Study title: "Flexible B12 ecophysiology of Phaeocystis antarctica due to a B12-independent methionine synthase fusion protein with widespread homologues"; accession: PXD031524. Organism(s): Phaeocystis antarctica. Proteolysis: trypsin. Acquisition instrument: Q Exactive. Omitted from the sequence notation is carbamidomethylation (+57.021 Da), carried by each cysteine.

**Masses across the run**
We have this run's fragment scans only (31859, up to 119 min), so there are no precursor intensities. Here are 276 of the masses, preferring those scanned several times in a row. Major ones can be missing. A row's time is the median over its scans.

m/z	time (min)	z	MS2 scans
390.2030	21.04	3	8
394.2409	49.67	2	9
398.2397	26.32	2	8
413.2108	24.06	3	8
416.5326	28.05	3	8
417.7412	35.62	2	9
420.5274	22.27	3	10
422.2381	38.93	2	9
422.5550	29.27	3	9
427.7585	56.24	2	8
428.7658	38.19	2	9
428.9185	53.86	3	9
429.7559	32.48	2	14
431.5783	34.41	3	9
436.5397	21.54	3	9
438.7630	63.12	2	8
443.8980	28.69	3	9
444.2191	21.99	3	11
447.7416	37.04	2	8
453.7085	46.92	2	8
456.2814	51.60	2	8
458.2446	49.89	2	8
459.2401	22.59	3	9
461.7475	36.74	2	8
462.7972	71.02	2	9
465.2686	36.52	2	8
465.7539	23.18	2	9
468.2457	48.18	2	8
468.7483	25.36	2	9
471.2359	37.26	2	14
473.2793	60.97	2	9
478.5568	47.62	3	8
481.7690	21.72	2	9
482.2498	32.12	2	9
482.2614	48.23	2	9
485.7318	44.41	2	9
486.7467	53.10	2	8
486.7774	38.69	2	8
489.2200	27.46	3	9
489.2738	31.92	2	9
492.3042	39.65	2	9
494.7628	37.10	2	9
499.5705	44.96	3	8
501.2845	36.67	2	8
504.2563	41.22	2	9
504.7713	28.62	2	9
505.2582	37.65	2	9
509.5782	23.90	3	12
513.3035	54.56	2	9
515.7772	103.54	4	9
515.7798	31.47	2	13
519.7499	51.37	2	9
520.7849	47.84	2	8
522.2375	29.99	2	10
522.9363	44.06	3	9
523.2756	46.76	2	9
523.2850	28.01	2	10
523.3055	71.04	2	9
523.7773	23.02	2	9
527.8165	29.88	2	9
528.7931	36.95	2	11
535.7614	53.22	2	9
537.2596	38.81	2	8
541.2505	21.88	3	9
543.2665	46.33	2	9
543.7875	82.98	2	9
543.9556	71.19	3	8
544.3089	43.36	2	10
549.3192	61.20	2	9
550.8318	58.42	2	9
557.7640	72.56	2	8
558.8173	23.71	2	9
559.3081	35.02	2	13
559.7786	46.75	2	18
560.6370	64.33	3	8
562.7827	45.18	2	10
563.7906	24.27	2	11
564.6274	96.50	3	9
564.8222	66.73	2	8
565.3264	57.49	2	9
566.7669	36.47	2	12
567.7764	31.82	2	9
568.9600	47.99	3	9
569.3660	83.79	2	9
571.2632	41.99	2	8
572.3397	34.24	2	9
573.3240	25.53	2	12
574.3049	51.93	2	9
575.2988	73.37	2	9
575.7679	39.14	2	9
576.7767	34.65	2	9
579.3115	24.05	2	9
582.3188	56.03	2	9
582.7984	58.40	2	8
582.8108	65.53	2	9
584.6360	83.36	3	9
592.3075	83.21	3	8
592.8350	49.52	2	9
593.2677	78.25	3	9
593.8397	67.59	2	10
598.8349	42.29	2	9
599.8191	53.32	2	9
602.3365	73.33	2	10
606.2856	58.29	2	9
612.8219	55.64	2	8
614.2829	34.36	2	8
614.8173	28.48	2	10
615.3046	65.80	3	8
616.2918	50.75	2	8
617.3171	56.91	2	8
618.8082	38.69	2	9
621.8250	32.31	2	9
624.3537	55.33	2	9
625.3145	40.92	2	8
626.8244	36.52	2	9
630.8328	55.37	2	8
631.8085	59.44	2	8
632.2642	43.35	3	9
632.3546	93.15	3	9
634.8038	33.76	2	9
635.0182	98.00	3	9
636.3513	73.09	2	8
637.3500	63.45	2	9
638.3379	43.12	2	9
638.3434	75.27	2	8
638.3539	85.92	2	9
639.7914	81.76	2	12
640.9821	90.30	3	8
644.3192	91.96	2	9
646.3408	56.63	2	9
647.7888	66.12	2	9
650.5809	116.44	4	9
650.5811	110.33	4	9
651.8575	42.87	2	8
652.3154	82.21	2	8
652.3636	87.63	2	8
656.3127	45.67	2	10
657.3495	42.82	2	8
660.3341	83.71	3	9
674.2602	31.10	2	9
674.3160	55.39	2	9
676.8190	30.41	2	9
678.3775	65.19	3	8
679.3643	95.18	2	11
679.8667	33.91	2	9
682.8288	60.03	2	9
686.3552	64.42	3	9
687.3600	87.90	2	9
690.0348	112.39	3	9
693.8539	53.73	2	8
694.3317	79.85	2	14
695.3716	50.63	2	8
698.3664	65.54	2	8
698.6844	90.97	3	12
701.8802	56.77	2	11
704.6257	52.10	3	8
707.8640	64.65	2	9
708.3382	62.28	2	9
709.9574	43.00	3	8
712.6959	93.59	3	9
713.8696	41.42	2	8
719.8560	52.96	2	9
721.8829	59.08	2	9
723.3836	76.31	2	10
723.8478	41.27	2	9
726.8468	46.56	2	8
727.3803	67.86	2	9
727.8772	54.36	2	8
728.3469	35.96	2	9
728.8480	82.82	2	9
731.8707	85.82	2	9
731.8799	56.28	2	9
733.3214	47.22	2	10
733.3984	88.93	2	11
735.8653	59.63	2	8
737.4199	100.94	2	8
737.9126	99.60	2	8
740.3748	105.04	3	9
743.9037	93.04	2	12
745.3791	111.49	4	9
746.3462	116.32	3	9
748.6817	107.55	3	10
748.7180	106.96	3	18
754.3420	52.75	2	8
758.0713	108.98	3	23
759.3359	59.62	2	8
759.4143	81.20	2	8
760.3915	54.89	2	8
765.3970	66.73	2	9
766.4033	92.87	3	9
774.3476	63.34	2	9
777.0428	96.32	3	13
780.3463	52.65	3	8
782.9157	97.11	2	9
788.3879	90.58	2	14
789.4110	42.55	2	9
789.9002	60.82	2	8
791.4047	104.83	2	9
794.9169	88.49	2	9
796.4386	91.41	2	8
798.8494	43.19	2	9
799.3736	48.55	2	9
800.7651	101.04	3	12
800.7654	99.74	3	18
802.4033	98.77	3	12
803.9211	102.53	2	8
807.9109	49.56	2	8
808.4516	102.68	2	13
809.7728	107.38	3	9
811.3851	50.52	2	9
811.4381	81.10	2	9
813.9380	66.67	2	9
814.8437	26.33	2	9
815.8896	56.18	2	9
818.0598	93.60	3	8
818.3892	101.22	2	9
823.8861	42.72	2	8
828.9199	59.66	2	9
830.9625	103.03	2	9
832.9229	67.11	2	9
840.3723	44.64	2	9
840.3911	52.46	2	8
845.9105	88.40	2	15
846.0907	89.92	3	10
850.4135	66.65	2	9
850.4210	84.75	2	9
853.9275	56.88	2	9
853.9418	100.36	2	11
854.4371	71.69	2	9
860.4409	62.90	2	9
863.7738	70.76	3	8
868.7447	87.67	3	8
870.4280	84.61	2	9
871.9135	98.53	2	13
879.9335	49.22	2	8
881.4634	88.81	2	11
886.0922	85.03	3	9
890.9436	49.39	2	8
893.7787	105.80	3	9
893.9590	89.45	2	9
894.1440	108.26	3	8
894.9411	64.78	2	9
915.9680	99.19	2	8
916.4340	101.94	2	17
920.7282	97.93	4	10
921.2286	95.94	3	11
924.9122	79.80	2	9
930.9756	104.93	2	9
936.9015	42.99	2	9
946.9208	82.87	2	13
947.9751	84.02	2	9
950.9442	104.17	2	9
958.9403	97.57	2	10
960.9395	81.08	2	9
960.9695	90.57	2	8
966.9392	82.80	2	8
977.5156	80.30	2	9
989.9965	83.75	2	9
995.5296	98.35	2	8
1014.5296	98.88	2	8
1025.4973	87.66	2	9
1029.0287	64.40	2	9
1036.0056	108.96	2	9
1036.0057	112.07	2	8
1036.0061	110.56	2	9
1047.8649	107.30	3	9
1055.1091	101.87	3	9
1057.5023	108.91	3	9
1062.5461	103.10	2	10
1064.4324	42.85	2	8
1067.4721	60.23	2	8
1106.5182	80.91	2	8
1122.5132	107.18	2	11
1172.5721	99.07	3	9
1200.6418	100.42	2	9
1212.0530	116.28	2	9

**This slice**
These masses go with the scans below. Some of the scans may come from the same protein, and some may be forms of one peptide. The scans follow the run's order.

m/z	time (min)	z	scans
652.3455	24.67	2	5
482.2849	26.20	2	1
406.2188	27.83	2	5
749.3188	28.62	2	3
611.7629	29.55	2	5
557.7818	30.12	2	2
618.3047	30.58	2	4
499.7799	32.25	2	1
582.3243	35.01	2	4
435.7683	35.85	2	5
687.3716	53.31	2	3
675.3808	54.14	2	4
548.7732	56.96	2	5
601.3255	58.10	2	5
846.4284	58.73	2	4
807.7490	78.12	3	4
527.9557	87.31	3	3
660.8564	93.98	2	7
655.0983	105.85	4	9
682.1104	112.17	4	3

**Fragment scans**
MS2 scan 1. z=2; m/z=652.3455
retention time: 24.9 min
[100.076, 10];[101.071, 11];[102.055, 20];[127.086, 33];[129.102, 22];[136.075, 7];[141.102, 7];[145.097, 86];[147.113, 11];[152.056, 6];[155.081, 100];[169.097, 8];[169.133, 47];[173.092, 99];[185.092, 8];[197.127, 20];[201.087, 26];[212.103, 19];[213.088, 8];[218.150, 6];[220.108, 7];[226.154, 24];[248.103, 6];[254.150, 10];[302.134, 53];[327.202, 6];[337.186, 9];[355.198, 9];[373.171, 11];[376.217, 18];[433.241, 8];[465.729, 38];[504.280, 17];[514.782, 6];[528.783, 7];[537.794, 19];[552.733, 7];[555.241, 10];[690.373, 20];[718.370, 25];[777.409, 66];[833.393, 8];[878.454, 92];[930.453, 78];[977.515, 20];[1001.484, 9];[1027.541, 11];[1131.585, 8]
Candidates, best first:
  ATGPVTSSVANTAK (0.99)
Source protein: Sugar phosphate transporter domain-containing protein (PANT1444_LOCUS5391, A0A7S0HHM2)
Peak labels:
y1+	147.113
y2+	218.150
y4+	433.241
y5+	504.280
y7+	690.373
y8+	777.409
y9+	878.454
y10+	977.515
y11++	537.794
y12+	1131.585
b2+	173.092
y1-H2O+	129.102
y7-NH3++	337.186
y11-H2O++	528.783
b2-H2O+	155.081
b3-H2O+	212.103
a2+	145.097
int PV-CO	169.133
int PV	197.127
int GPV	254.150
int TGPV	355.198
Looks chimeric with: TAEAPDGGLDSAAK [z=2] - b3+ 302.134, b4+ 373.171, y4+ 376.217, y8+ 718.370, y9+ 833.393, y10+ 930.453, y11+ 1001.484

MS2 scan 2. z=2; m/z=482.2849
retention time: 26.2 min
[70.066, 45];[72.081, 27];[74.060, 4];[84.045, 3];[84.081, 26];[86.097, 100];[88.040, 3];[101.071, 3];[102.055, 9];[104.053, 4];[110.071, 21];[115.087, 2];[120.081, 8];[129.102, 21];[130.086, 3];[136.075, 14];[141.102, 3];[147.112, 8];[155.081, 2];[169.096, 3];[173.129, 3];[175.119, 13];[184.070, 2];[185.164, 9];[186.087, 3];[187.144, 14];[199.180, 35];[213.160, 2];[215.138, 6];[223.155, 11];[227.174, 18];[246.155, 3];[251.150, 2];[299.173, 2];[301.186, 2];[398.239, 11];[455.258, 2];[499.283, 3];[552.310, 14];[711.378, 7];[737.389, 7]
Candidates, best first:
  LIANPGPPGK (0.99)
Source protein: 4-hydroxy-4-methyl-2-oxoglutarate aldolase (PANT1444_LOCUS11995, A0A7S0EUQ9)
Peak labels:
y1+	147.112
y3+	301.186
y4+	398.239
y5+	455.258
y6+	552.310
y8+	737.389
b2+	227.174
y1-H2O+	129.102
y1-NH3+	130.086
a2+	199.180
int PG	155.081
int AN	186.087
Imm-P	70.066
Imm-K-NH3	84.081
Imm-L/I	86.097

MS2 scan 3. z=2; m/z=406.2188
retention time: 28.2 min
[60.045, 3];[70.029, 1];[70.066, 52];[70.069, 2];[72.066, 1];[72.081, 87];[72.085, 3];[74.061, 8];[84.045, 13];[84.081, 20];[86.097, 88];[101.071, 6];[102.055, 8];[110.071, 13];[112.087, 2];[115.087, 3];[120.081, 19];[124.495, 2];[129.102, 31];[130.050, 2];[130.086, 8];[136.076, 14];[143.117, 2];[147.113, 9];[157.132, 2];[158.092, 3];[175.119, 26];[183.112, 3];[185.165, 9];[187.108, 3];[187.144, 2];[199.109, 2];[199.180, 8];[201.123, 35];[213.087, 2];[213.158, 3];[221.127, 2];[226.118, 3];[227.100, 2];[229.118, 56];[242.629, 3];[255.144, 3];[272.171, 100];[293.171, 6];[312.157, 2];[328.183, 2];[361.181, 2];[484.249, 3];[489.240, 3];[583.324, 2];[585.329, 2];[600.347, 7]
Candidates, best first:
  VEVPDPR (0.80)
Source protein: Obg-like ATPase 1 (PANT1444_LOCUS9628, A0A7S0HH91), if the peptide is right
Peak labels:
y1+	175.119
y2+	272.171
y4+	484.249
y4++	242.629
y5+	583.324
b2+	229.118
b3+	328.183
y1-NH3+	158.092
y2-NH3+	255.144
a2+	201.123
int PD	213.087
int VPD	312.157
Imm-P	70.066
Imm-V	72.081
Imm-E-H2O	84.045
Imm-E	102.055
Imm-R-NH3	112.087

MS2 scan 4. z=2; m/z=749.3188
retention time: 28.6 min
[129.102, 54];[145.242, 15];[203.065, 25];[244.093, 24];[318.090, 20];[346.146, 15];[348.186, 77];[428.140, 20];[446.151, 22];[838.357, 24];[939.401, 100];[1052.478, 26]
Candidates, best first:
  SDDGALTCACVSNK (0.90)
Source protein: Uncharacterized protein (PANT1444_LOCUS8944, A0A7S0ELE4)
Peak labels:
y3+	348.186
y7+	838.357
y8+	939.401
y9+	1052.478
b2+	203.065
b3+	318.090
b5+	446.151
y1-H2O+	129.102
b5-H2O+	428.140
int DGA	244.093

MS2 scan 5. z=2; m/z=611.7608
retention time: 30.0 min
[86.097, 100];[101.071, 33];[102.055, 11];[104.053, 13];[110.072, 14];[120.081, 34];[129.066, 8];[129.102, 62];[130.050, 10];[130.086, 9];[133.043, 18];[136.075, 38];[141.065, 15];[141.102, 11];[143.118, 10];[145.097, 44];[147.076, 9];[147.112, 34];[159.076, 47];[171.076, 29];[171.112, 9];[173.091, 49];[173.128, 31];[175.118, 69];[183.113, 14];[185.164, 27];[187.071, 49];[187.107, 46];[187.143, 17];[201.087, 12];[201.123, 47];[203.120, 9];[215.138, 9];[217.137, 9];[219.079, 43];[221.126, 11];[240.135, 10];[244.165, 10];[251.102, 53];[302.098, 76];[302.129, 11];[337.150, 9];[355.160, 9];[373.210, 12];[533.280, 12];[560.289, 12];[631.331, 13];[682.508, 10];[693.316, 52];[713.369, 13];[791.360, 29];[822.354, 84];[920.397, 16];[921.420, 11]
Candidates, best first:
  ADDVECCVVR (0.99)
Source protein: Proteasome subunit alpha type (PANT1444_LOCUS21007, A0A7S0I597)
Peak labels:
y1+	175.118
y4+	533.280
y5+	693.316
y6+	822.354
y7+	921.420
b2+	187.071
b3+	302.098
a2+	159.076
Imm-E	102.055
Imm-C(cam)	133.043

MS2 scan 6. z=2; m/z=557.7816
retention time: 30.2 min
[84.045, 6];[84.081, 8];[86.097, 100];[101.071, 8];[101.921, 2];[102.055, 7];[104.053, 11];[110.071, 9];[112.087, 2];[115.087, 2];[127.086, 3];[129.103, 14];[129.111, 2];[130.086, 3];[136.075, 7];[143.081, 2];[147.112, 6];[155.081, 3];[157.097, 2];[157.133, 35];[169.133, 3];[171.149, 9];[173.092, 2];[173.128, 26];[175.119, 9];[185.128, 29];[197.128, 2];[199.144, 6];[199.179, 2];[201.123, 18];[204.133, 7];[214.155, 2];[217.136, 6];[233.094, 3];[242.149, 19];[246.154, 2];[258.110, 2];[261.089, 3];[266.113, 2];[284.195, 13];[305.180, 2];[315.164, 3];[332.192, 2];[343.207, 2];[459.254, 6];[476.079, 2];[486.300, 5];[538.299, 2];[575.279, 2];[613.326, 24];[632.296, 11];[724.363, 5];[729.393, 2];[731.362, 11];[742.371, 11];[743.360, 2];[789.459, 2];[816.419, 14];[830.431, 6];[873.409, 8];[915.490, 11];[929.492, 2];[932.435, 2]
Candidates, best first:
  GAIMEGPPGTGK (0.99)
Source protein: AAA+ ATPase domain-containing protein (PANT1444_LOCUS8057, A0A7S0EH16)
Peak labels:
y1+	147.112
y2+	204.133
y3+	305.180
y5+	459.254
y7+	613.326
y8+	742.371
y9+	873.409
b3+	242.149
y1-H2O+	129.103
y1-NH3+	130.086
y6-H2O+	538.299
y8-H2O+	724.363
a2+	101.071
a3+	214.155
int GP-CO	127.086
int GP	155.081
int ME-CO	233.094
int ME	261.089
Imm-E-H2O	84.045
Imm-K-NH3	84.081
Imm-L/I	86.097
Imm-E	102.055
Imm-M	104.053
Looks chimeric with: AIVVVGNEQGK [z=2] - b2+ 185.128, b3+ 284.195, y3+ 332.192, y5+ 575.279, y6+ 632.296, y7+ 731.362, y8+ 830.431

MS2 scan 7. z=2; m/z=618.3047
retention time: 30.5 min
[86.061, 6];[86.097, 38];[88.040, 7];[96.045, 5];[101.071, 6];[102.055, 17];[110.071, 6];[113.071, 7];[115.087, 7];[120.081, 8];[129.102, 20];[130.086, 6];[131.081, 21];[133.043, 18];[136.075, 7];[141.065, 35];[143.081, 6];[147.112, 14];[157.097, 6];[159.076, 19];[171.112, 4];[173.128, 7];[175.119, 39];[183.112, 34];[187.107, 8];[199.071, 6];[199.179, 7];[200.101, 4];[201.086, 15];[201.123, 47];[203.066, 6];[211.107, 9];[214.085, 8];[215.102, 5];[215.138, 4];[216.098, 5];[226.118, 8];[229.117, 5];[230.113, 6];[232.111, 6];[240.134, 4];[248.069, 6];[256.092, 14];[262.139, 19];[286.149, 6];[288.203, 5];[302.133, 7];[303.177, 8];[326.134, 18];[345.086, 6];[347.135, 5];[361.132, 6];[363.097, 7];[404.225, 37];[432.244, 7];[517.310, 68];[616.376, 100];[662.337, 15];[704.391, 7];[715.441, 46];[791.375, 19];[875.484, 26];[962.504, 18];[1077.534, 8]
Candidates, best first:
  GTDSCVVLTQR (0.99)
Source protein: Proteasome subunit alpha type (PANT1444_LOCUS21007, A0A7S0I597)
Peak labels:
y1+	175.119
y2+	303.177
y3+	404.225
y4+	517.310
y5+	616.376
y6+	715.441
y7+	875.484
y8+	962.504
y9+	1077.534
b2+	159.076
b4+	361.132
y2-NH3+	286.149
b2-H2O+	141.065
b3-H2O+	256.092
a2+	131.081
int DS	203.066
int LT	215.138
int TQ	230.113
int SC	248.069
int DSC-H2O	345.086
int SCV	347.135
int DSC	363.097
Imm-L/I	86.097
Imm-D	88.040
Imm-Q	101.071
Imm-C(cam)	133.043

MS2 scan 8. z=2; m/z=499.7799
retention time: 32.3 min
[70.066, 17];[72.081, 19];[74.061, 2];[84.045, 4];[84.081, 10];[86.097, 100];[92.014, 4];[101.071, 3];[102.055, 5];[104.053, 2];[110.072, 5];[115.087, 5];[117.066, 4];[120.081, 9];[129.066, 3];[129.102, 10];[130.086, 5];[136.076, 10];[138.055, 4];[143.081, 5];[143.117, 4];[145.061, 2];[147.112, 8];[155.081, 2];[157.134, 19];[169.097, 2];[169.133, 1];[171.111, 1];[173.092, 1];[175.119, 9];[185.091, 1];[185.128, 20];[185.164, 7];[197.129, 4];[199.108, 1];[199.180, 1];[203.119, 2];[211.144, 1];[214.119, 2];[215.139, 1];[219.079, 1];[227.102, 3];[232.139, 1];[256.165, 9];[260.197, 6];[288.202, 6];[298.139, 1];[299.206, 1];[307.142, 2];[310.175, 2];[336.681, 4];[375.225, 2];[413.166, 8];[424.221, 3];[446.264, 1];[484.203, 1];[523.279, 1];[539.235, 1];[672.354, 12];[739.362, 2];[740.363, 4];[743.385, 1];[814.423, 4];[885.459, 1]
Candidates, best first:
  LAAAPEADLK (0.99)
Source protein: Uncharacterized protein (PANT1444_LOCUS8222, A0A7S0EJE5)
Peak labels:
y1+	147.112
y2+	260.197
y3+	375.225
y4+	446.264
y6+	672.354
y6++	336.681
y7+	743.385
y8+	814.423
y9+	885.459
b2+	185.128
b3+	256.165
b8+	739.362
y1-H2O+	129.102
y1-NH3+	130.086
a2+	157.134
int AA-CO	115.087
int AA	143.081
int AP	169.097
int PE-CO	199.108
int AAA	214.119
int PE	227.102
int APE	298.139
int PEAD	413.166
Imm-P	70.066
Imm-E-H2O	84.045
Imm-K-NH3	84.081
Imm-L/I	86.097
Imm-E	102.055

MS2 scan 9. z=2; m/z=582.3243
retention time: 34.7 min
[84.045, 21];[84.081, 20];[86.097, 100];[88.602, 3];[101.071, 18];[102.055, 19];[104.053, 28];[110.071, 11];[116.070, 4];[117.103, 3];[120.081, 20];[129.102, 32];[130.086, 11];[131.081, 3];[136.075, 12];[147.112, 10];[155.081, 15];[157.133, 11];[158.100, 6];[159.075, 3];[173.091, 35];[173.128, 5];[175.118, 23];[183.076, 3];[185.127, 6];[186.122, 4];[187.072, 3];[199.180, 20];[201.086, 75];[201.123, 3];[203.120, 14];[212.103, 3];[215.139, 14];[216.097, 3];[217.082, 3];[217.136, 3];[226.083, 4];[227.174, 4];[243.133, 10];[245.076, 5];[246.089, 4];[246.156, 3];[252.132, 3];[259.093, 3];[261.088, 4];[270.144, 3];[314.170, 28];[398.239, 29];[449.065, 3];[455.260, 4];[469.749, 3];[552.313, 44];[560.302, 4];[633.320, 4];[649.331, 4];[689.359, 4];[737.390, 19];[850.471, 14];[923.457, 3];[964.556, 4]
Compared with scan 2, this peptide measures about 200.08 Da heavier. Shared peaks include scan 2's y1+, y4+, y5+, y6+ and y8+.
Candidates, best first:
  AELIANPGPPGK (0.99)
Source protein: 4-hydroxy-4-methyl-2-oxoglutarate aldolase (PANT1444_LOCUS11995, A0A7S0EUQ9)
Peak labels:
y1+	147.112
y4+	398.239
y5+	455.260
y6+	552.313
y8+	737.390
y9+	850.471
b2+	201.086
b3+	314.170
y1-H2O+	129.102
y1-NH3+	130.086
y2-H2O+	186.122
y7-NH3+	649.331
b2-H2O+	183.076
a2+	173.091
int PG	155.081
int IA-CO	157.133
int IA	185.127
int LI-CO	199.180
int NP	212.103
int EL-CO	215.139
int LI	227.174
int EL	243.133
int PGP	252.132
Imm-E-H2O	84.045
Imm-K-NH3	84.081
Imm-L/I	86.097
Imm-E	102.055

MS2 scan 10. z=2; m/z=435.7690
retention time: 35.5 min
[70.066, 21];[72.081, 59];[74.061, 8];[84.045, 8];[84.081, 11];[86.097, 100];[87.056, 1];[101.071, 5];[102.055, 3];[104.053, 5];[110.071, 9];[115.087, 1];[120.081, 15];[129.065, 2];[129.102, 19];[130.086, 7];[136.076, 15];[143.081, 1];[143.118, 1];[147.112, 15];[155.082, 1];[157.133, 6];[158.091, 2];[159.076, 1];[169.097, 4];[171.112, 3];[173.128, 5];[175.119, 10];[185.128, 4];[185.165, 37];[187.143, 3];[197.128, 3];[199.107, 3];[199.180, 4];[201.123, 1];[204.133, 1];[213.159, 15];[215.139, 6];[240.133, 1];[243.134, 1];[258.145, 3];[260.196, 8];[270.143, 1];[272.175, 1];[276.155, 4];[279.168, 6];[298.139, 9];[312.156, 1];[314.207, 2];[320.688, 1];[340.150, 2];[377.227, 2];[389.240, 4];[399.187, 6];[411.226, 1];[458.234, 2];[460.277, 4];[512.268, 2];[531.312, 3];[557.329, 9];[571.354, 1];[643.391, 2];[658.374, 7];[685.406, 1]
Candidates, best first:
  VLTPAEIK (0.99)
Source protein: Proteasome subunit alpha type (PANT1444_LOCUS12898, A0A7S0EX38)
Peak labels:
y1+	147.112
y2+	260.196
y3+	389.240
y4+	460.277
y5+	557.329
y5++	279.168
y6+	658.374
b2+	213.159
b3+	314.207
y1-H2O+	129.102
y1-NH3+	130.086
y6-H2O++	320.688
y7-H2O++	377.227
a2+	185.165
int PA	169.097
int TP-CO	171.112
int LT-CO	187.143
int LT-H2O	197.128
int TP	199.107
int LT	215.139
int EI	243.134
int TPA	270.143
int PAE	298.139
int TPAE	399.187
int PAEI	411.226
Imm-P	70.066
Imm-V	72.081
Imm-T	74.061
Imm-E-H2O	84.045
Imm-K-NH3	84.081
Imm-L/I	86.097
Imm-E	102.055

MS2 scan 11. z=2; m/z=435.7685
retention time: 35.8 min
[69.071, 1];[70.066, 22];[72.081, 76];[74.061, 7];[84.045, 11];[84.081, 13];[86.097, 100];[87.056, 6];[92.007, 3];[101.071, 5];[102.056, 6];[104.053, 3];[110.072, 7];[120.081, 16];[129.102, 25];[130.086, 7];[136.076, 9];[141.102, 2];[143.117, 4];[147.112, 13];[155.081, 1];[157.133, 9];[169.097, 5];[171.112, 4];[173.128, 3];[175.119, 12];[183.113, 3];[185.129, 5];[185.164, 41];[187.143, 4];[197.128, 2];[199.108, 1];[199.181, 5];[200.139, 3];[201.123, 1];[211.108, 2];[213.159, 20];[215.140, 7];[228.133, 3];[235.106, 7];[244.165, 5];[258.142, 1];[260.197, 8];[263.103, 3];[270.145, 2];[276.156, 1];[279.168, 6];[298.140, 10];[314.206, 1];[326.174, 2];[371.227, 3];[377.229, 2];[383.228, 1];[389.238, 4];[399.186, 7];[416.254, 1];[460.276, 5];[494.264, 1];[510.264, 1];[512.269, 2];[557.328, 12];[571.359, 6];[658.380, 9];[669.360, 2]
The same precursor as scan 10 and at about the same time. The peaks in common include scan 10's b3+, y1+, y2+, y3+, y4+, y5+, y5++ and y6+.
Candidates, best first:
  VLTPAEIK (0.99)
Source protein: Proteasome subunit alpha type (PANT1444_LOCUS12898, A0A7S0EX38)
Peak labels:
y1+	147.112
y2+	260.197
y3+	389.238
y4+	460.276
y5+	557.328
y5++	279.168
y6+	658.380
b2+	213.159
b3+	314.206
y1-H2O+	129.102
y1-NH3+	130.086
y3-H2O+	371.227
y7-H2O++	377.229
a2+	185.164
int PA-CO	141.102
int PA	169.097
int TP-CO	171.112
int LT-CO	187.143
int LT-H2O	197.128
int TP	199.108
int LT	215.140
int TPA	270.145
int PAE	298.140
int LTPA	383.228
int TPAE	399.186
Imm-P	70.066
Imm-V	72.081
Imm-T	74.061
Imm-E-H2O	84.045
Imm-K-NH3	84.081
Imm-L/I	86.097
Imm-E	102.056

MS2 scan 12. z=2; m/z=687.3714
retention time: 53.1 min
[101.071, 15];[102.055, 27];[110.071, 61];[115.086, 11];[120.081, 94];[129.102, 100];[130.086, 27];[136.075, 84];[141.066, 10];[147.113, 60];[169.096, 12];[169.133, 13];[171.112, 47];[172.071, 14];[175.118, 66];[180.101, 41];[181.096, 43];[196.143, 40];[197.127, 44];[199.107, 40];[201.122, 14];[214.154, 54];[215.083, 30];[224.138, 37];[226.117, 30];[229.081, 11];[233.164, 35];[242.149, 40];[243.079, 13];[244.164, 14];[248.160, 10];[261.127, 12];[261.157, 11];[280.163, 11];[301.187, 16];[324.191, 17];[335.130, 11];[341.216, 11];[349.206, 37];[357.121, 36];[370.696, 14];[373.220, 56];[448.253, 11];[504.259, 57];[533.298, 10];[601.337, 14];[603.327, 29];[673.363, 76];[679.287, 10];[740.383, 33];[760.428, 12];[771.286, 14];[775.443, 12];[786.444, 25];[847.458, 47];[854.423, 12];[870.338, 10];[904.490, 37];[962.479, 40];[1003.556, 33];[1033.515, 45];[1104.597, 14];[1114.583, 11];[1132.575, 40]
Candidates, best first:
  QLVADSLNSSLAR (0.99)
Source protein: Uncharacterized protein (PANT1444_LOCUS3508, A0A7S0H9H3)
Peak labels:
y1+	175.118
y5+	533.298
y7+	760.428
y8+	847.458
y9+	962.479
y10+	1033.515
y11+	1132.575
b2+	242.149
b3+	341.216
y11-H2O+	1114.583
b2-H2O+	224.138
b3-NH3+	324.191
a1+	101.071
a2+	214.154

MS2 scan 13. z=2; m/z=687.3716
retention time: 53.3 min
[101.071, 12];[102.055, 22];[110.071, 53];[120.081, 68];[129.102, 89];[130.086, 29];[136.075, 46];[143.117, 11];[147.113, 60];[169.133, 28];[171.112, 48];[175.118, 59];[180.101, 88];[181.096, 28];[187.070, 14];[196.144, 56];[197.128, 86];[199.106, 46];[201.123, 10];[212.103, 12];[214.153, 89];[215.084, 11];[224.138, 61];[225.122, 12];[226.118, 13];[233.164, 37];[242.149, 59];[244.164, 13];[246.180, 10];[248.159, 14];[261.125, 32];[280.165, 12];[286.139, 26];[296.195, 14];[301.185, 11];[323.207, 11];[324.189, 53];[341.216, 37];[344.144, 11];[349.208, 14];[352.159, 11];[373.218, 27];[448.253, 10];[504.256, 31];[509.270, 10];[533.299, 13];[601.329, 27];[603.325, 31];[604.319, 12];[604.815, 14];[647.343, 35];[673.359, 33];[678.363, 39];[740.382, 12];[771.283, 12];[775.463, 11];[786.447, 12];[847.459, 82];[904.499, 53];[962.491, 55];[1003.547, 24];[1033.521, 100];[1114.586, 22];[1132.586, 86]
Same precursor as scan 12 and at about the same time. Shared peaks include that scan's b2+, b3+, y1+, y5+, y8+, y9+, y10+ and y11+.
Candidates, best first:
  QLVADSLNSSLAR (0.99)
Source protein: Uncharacterized protein (PANT1444_LOCUS3508, A0A7S0H9H3)
Peak labels:
y1+	175.118
y5+	533.299
y6+	647.343
y8+	847.459
y9+	962.491
y10+	1033.521
y11+	1132.586
b2+	242.149
b3+	341.216
y11-H2O+	1114.586
b2-H2O+	224.138
b2-NH3+	225.122
b3-H2O+	323.207
b3-NH3+	324.189
b5-H2O+	509.270
a1+	101.071
a2+	214.153
parent-H2O++	678.363
int VAD	286.139

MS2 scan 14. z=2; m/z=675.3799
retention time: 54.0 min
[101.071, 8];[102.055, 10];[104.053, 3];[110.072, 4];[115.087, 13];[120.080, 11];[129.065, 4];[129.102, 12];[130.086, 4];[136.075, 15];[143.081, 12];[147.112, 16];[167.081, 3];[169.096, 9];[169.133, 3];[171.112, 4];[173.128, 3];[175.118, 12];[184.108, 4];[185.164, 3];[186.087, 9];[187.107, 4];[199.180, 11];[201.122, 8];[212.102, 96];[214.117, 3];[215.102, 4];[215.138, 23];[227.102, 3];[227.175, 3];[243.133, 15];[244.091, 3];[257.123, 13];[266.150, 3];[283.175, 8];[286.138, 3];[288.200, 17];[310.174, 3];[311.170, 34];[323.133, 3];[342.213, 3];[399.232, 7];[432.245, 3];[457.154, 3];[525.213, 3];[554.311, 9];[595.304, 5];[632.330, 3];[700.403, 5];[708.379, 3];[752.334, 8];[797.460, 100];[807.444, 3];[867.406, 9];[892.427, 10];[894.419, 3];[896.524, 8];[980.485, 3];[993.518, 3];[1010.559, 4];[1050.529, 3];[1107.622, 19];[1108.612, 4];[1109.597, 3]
Candidates, best first:
  IEPNVPNVQLAR (0.99)
Source protein: W2 domain-containing protein (PANT1444_LOCUS10982, A0A7S0EN83)
Peak labels:
y1+	175.118
y6+	700.403
y7+	797.460
y7++	399.232
y8+	896.524
y9+	1010.559
y10+	1107.622
y10++	554.311
b2+	243.133
y3-NH3+	342.213
b6-H2O+	632.330
a2+	215.138
int PNV	311.170
Imm-Q	101.071
Imm-E	102.055
Looks chimeric with: AAASGGEVLYGLDK [z=2] - b2+ 143.081, y1+ 147.112, b3+ 214.117, y4+ 432.245, y5+ 595.304, y9+ 993.518

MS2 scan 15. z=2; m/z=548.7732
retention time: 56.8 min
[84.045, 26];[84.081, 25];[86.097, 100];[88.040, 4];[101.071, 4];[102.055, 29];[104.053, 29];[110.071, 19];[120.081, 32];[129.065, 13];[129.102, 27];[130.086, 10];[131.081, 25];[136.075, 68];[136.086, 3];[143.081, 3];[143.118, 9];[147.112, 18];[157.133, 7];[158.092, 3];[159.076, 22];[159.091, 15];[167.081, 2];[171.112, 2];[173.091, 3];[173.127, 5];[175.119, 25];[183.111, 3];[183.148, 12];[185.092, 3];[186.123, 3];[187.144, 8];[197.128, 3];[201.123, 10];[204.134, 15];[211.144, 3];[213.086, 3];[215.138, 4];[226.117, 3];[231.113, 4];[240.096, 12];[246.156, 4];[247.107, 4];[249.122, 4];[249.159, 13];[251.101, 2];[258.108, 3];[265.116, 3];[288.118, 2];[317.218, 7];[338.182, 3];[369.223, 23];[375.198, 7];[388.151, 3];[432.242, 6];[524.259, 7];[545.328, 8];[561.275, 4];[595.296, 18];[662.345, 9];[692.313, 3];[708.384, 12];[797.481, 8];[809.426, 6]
Candidates, best first: no peptide assigned

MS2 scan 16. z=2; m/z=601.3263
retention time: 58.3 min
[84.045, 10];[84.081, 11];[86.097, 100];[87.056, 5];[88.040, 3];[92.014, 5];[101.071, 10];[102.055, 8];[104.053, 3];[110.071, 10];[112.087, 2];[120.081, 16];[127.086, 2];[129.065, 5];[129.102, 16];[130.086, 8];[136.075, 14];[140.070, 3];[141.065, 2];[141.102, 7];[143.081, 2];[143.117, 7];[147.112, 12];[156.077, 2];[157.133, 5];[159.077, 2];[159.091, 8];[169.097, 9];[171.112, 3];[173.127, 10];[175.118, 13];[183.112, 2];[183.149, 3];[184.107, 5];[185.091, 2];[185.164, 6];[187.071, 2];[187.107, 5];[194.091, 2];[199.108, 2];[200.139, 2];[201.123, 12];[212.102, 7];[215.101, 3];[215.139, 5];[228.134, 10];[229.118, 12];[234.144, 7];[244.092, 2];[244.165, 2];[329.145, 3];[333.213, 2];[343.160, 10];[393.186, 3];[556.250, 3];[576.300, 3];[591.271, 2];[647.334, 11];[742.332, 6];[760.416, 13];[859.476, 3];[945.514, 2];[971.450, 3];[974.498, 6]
Candidates, best first:
  GGIDVLANEVSK (0.99)
Source protein: Heat shock protein 70 (PANT1444_LOCUS20574, A0A7S0NFU7)
Peak labels:
y1+	147.112
y2+	234.144
y3+	333.213
y5+	576.300
y6+	647.334
y7+	760.416
y8+	859.476
b3+	228.134
b4+	343.160
y1-H2O+	129.102
y1-NH3+	130.086
a2+	87.056
a3+	200.139
int GI-CO	143.117
int VS-H2O	169.097
int GI	171.112
int VS	187.107
int ID-CO	201.123
int DV	215.101
int ID	229.118
int NE	244.092
Imm-E-H2O	84.045
Imm-K-NH3	84.081
Imm-L/I	86.097
Imm-D	88.040
Imm-E	102.055

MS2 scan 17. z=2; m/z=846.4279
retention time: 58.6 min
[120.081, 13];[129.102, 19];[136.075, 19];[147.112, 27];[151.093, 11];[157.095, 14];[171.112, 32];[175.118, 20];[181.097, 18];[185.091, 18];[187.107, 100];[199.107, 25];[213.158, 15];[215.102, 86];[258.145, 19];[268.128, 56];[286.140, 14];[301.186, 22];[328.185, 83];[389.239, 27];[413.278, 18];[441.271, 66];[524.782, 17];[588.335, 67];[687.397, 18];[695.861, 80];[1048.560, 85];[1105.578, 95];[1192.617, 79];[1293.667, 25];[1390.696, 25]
Candidates, best first:
  DVSPTSGPTYVAQLEK (0.99)
Source protein: phosphoglycerate mutase (2,3-diphosphoglycerate-independent) (PANT1444_LOCUS4968, A0A6T7PED3)
Peak labels:
y1+	147.112
y3+	389.239
y5+	588.335
y6+	687.397
y9+	1048.560
y9++	524.782
y10+	1105.578
y11+	1192.617
y12+	1293.667
y13+	1390.696
y13++	695.861
b2+	215.102
y1-H2O+	129.102
y2-H2O+	258.145
a2+	187.107
int SP-CO	157.095
int VA	171.112
int PT-H2O	181.097
int SP	185.091
int PT	199.107
int SPT-H2O	268.128
int SPT	286.140
Imm-Y	136.075

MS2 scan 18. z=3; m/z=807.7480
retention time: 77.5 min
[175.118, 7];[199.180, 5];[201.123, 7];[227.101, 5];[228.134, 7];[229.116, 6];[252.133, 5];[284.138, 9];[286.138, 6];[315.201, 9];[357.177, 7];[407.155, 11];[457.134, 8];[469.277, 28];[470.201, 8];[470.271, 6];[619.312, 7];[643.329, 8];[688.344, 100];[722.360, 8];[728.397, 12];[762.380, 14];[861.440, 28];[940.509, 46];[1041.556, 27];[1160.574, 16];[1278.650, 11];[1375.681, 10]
Candidates, best first:
  INEYVISNIPPGPLGDDGTPGPAK (0.90)
Source protein: Heat shock protein 70 (PANT1444_LOCUS20574, A0A7S0NFU7)
Peak labels:
y3+	315.201
y5+	469.277
y14+	1278.650
y15+	1375.681
y15++	688.344
b2+	228.134
b3+	357.177
b5+	619.312
y2-NH3+	201.123
int PPG	252.133
int LGD	286.138
int NEY	407.155

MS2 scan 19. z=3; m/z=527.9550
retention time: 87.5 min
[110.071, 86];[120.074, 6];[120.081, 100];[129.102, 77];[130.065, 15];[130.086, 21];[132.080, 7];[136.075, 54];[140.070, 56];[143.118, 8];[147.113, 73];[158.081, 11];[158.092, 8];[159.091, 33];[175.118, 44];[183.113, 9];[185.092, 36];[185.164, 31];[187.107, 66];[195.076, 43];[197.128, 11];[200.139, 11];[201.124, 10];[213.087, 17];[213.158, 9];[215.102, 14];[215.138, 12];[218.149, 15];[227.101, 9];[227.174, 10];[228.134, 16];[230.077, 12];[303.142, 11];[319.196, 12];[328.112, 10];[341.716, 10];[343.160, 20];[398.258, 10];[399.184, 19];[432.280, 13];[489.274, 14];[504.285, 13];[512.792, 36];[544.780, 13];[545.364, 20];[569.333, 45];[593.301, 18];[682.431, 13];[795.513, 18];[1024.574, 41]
Candidates, best first:
  ETDVINDLHLLTAK (0.99)
Source protein: Obg-like ATPase 1 (PANT1444_LOCUS9628, A0A7S0HH91)
Peak labels:
y1+	147.113
y2+	218.149
y3+	319.196
y4+	432.280
y5+	545.364
y6+	682.431
y6++	341.716
y7+	795.513
y7++	398.258
y9+	1024.574
y9++	512.792
y10++	569.333
y1-H2O+	129.102
y1-NH3+	130.086
y2-H2O+	200.139
y2-NH3+	201.124
y9-NH3++	504.285
b2-H2O+	213.087
b3-H2O+	328.112
int IND	343.160
Imm-H	110.071

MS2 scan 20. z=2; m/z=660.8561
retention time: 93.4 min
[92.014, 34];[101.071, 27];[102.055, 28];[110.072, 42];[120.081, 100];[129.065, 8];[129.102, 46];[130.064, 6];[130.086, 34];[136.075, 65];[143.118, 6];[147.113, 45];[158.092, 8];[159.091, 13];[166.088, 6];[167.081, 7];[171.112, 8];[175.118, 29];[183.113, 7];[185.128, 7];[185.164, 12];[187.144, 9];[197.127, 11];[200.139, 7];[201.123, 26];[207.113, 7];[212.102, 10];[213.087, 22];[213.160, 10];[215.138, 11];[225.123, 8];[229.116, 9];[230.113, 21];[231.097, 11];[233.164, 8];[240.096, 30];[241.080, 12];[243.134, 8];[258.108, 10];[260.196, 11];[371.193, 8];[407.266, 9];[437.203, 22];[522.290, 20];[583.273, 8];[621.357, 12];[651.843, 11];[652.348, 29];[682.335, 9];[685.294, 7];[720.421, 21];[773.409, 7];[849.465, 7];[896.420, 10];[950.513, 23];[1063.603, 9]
Candidates, best first:
  QELTEVVDFLK (0.99)
Source protein: AAA+ ATPase domain-containing protein (PANT1444_LOCUS8057, A0A7S0EH16)
Peak labels:
y1+	147.113
y2+	260.196
y3+	407.266
y4+	522.290
y5+	621.357
y6+	720.421
y7+	849.465
y8+	950.513
y9+	1063.603
b2+	258.108
b3+	371.193
y1-H2O+	129.102
y1-NH3+	130.086
b2-H2O+	240.096
b2-NH3+	241.080
b5-H2O+	583.273
b6-H2O+	682.335
b8-H2O+	896.420
a1+	101.071
a2+	230.113
parent-H2O++	651.843
parent-NH3++	652.348
int LT-CO	187.144
int LT-H2O	197.127
int EV-CO	201.123
int TE-H2O	213.087
int LT	215.138
int EL-H2O	225.123
int EV	229.116
int TE	231.097
int EL	243.134
Imm-E	102.055
Imm-F	120.081

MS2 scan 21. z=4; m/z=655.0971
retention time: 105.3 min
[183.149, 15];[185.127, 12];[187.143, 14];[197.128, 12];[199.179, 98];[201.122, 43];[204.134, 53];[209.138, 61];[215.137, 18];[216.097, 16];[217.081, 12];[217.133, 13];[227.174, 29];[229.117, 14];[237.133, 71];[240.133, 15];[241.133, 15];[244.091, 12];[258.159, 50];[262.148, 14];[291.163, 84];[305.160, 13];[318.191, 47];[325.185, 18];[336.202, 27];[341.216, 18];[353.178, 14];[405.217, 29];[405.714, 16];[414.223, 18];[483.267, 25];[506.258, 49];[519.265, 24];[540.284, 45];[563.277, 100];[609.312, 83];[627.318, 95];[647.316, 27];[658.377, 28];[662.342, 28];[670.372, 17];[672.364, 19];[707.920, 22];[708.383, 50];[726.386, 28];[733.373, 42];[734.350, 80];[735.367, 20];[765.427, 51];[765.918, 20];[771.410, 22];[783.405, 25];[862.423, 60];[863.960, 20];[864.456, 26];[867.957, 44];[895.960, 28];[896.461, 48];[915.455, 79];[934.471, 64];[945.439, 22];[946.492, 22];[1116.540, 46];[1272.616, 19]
Candidates, best first: not identified

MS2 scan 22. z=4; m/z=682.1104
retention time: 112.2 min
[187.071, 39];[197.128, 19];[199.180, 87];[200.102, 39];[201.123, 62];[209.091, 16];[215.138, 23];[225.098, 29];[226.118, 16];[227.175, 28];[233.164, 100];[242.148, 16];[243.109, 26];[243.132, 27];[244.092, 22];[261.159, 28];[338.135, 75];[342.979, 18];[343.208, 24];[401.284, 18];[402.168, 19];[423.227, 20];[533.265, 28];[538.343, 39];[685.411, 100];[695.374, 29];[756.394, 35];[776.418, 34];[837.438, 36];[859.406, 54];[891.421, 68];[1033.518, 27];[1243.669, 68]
Candidates, best first:
  GAASGEGLGNAFLSHISATDAIFHIIR (0.60)
Source protein: Obg-like ATPase 1 (PANT1444_LOCUS9628, A0A7S0HH91), if the peptide is right
Peak labels:
y3+	401.284
y4+	538.343
y5+	685.411
y5++	343.208
y11+	1243.669
b3+	200.102
y4-NH3++	261.159
int GNA	243.109
int GEG	244.092

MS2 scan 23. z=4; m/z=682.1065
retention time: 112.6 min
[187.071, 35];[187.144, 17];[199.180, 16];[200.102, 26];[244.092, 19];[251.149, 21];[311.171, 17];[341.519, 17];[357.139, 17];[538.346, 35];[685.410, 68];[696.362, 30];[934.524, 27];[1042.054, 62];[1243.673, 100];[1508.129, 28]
Candidates, best first:
  GAASGEGLGNAFLSHISATDAIFHIIR (0.60)
Source protein: Obg-like ATPase 1 (PANT1444_LOCUS9628, A0A7S0HH91), if the peptide is right
Peak labels:
y4+	538.346
y5+	685.410
y11+	1243.673
y19++	1042.054
b3+	200.102
int GE	187.071
int GEG	244.092
int HI	251.149

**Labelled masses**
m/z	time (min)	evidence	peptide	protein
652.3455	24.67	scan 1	ATGPVTSSVANTAK	Sugar phosphate transporter domain-containing protein (A0A7S0HHM2)
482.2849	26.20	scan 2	LIANPGPPGK	4-hydroxy-4-methyl-2-oxoglutarate aldolase (A0A7S0EUQ9)
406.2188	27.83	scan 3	VEVPDPR (uncertain)	Obg-like ATPase 1 (A0A7S0HH91), if the peptide is right
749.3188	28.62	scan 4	SDDGALTCACVSNK	Uncharacterized protein (A0A7S0ELE4)
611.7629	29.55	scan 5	ADDVECCVVR	Proteasome subunit alpha type (A0A7S0I597)
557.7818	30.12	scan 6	GAIMEGPPGTGK	AAA+ ATPase domain-containing protein (A0A7S0EH16)
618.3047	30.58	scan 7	GTDSCVVLTQR	Proteasome subunit alpha type (A0A7S0I597)
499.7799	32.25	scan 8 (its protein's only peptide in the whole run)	LAAAPEADLK	Uncharacterized protein (A0A7S0EJE5) (rests on one peptide)
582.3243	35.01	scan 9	AELIANPGPPGK	4-hydroxy-4-methyl-2-oxoglutarate aldolase (A0A7S0EUQ9)
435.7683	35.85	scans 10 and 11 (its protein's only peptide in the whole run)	VLTPAEIK	Proteasome subunit alpha type (A0A7S0EX38) (rests on one peptide)
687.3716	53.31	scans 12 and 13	QLVADSLNSSLAR	Uncharacterized protein (A0A7S0H9H3)
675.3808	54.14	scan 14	IEPNVPNVQLAR	W2 domain-containing protein (A0A7S0EN83)
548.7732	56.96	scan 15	unknown	-
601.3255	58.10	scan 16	GGIDVLANEVSK	Heat shock protein 70 (A0A7S0NFU7)
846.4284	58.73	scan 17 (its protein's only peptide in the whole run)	DVSPTSGPTYVAQLEK	phosphoglycerate mutase (2,3-diphosphoglycerate-independent) (A0A6T7PED3) (rests on one peptide)
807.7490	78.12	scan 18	INEYVISNIPPGPLGDDGTPGPAK	Heat shock protein 70 (A0A7S0NFU7)
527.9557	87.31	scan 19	ETDVINDLHLLTAK	Obg-like ATPase 1 (A0A7S0HH91)
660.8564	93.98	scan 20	QELTEVVDFLK	AAA+ ATPase domain-containing protein (A0A7S0EH16)
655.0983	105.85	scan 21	unknown	-
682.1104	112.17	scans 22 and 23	GAASGEGLGNAFLSHISATDAIFHIIR (uncertain)	Obg-like ATPase 1 (A0A7S0HH91), if the peptide is right

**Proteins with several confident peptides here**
- Scans 2 and 9: 2 peptides of 4-hydroxy-4-methyl-2-oxoglutarate aldolase (PANT1444_LOCUS11995, A0A7S0EUQ9). These scans cover residues 237-248 of its 341 residues.
- Scans 5 and 7: 2 peptides of Proteasome subunit alpha type (PANT1444_LOCUS21007, A0A7S0I597). These scans cover residues 62-72 and 235-244 of its 277 residues.
- Scans 6 and 20: 2 peptides of AAA+ ATPase domain-containing protein (PANT1444_LOCUS8057, A0A7S0EH16). These scans cover residues 233-243 and 258-269 of its 349 residues.
- Scans 16 and 18: 2 peptides of Heat shock protein 70 (PANT1444_LOCUS20574, A0A7S0NFU7). These scans cover residues 21-32 and 481-504 of its 858 residues.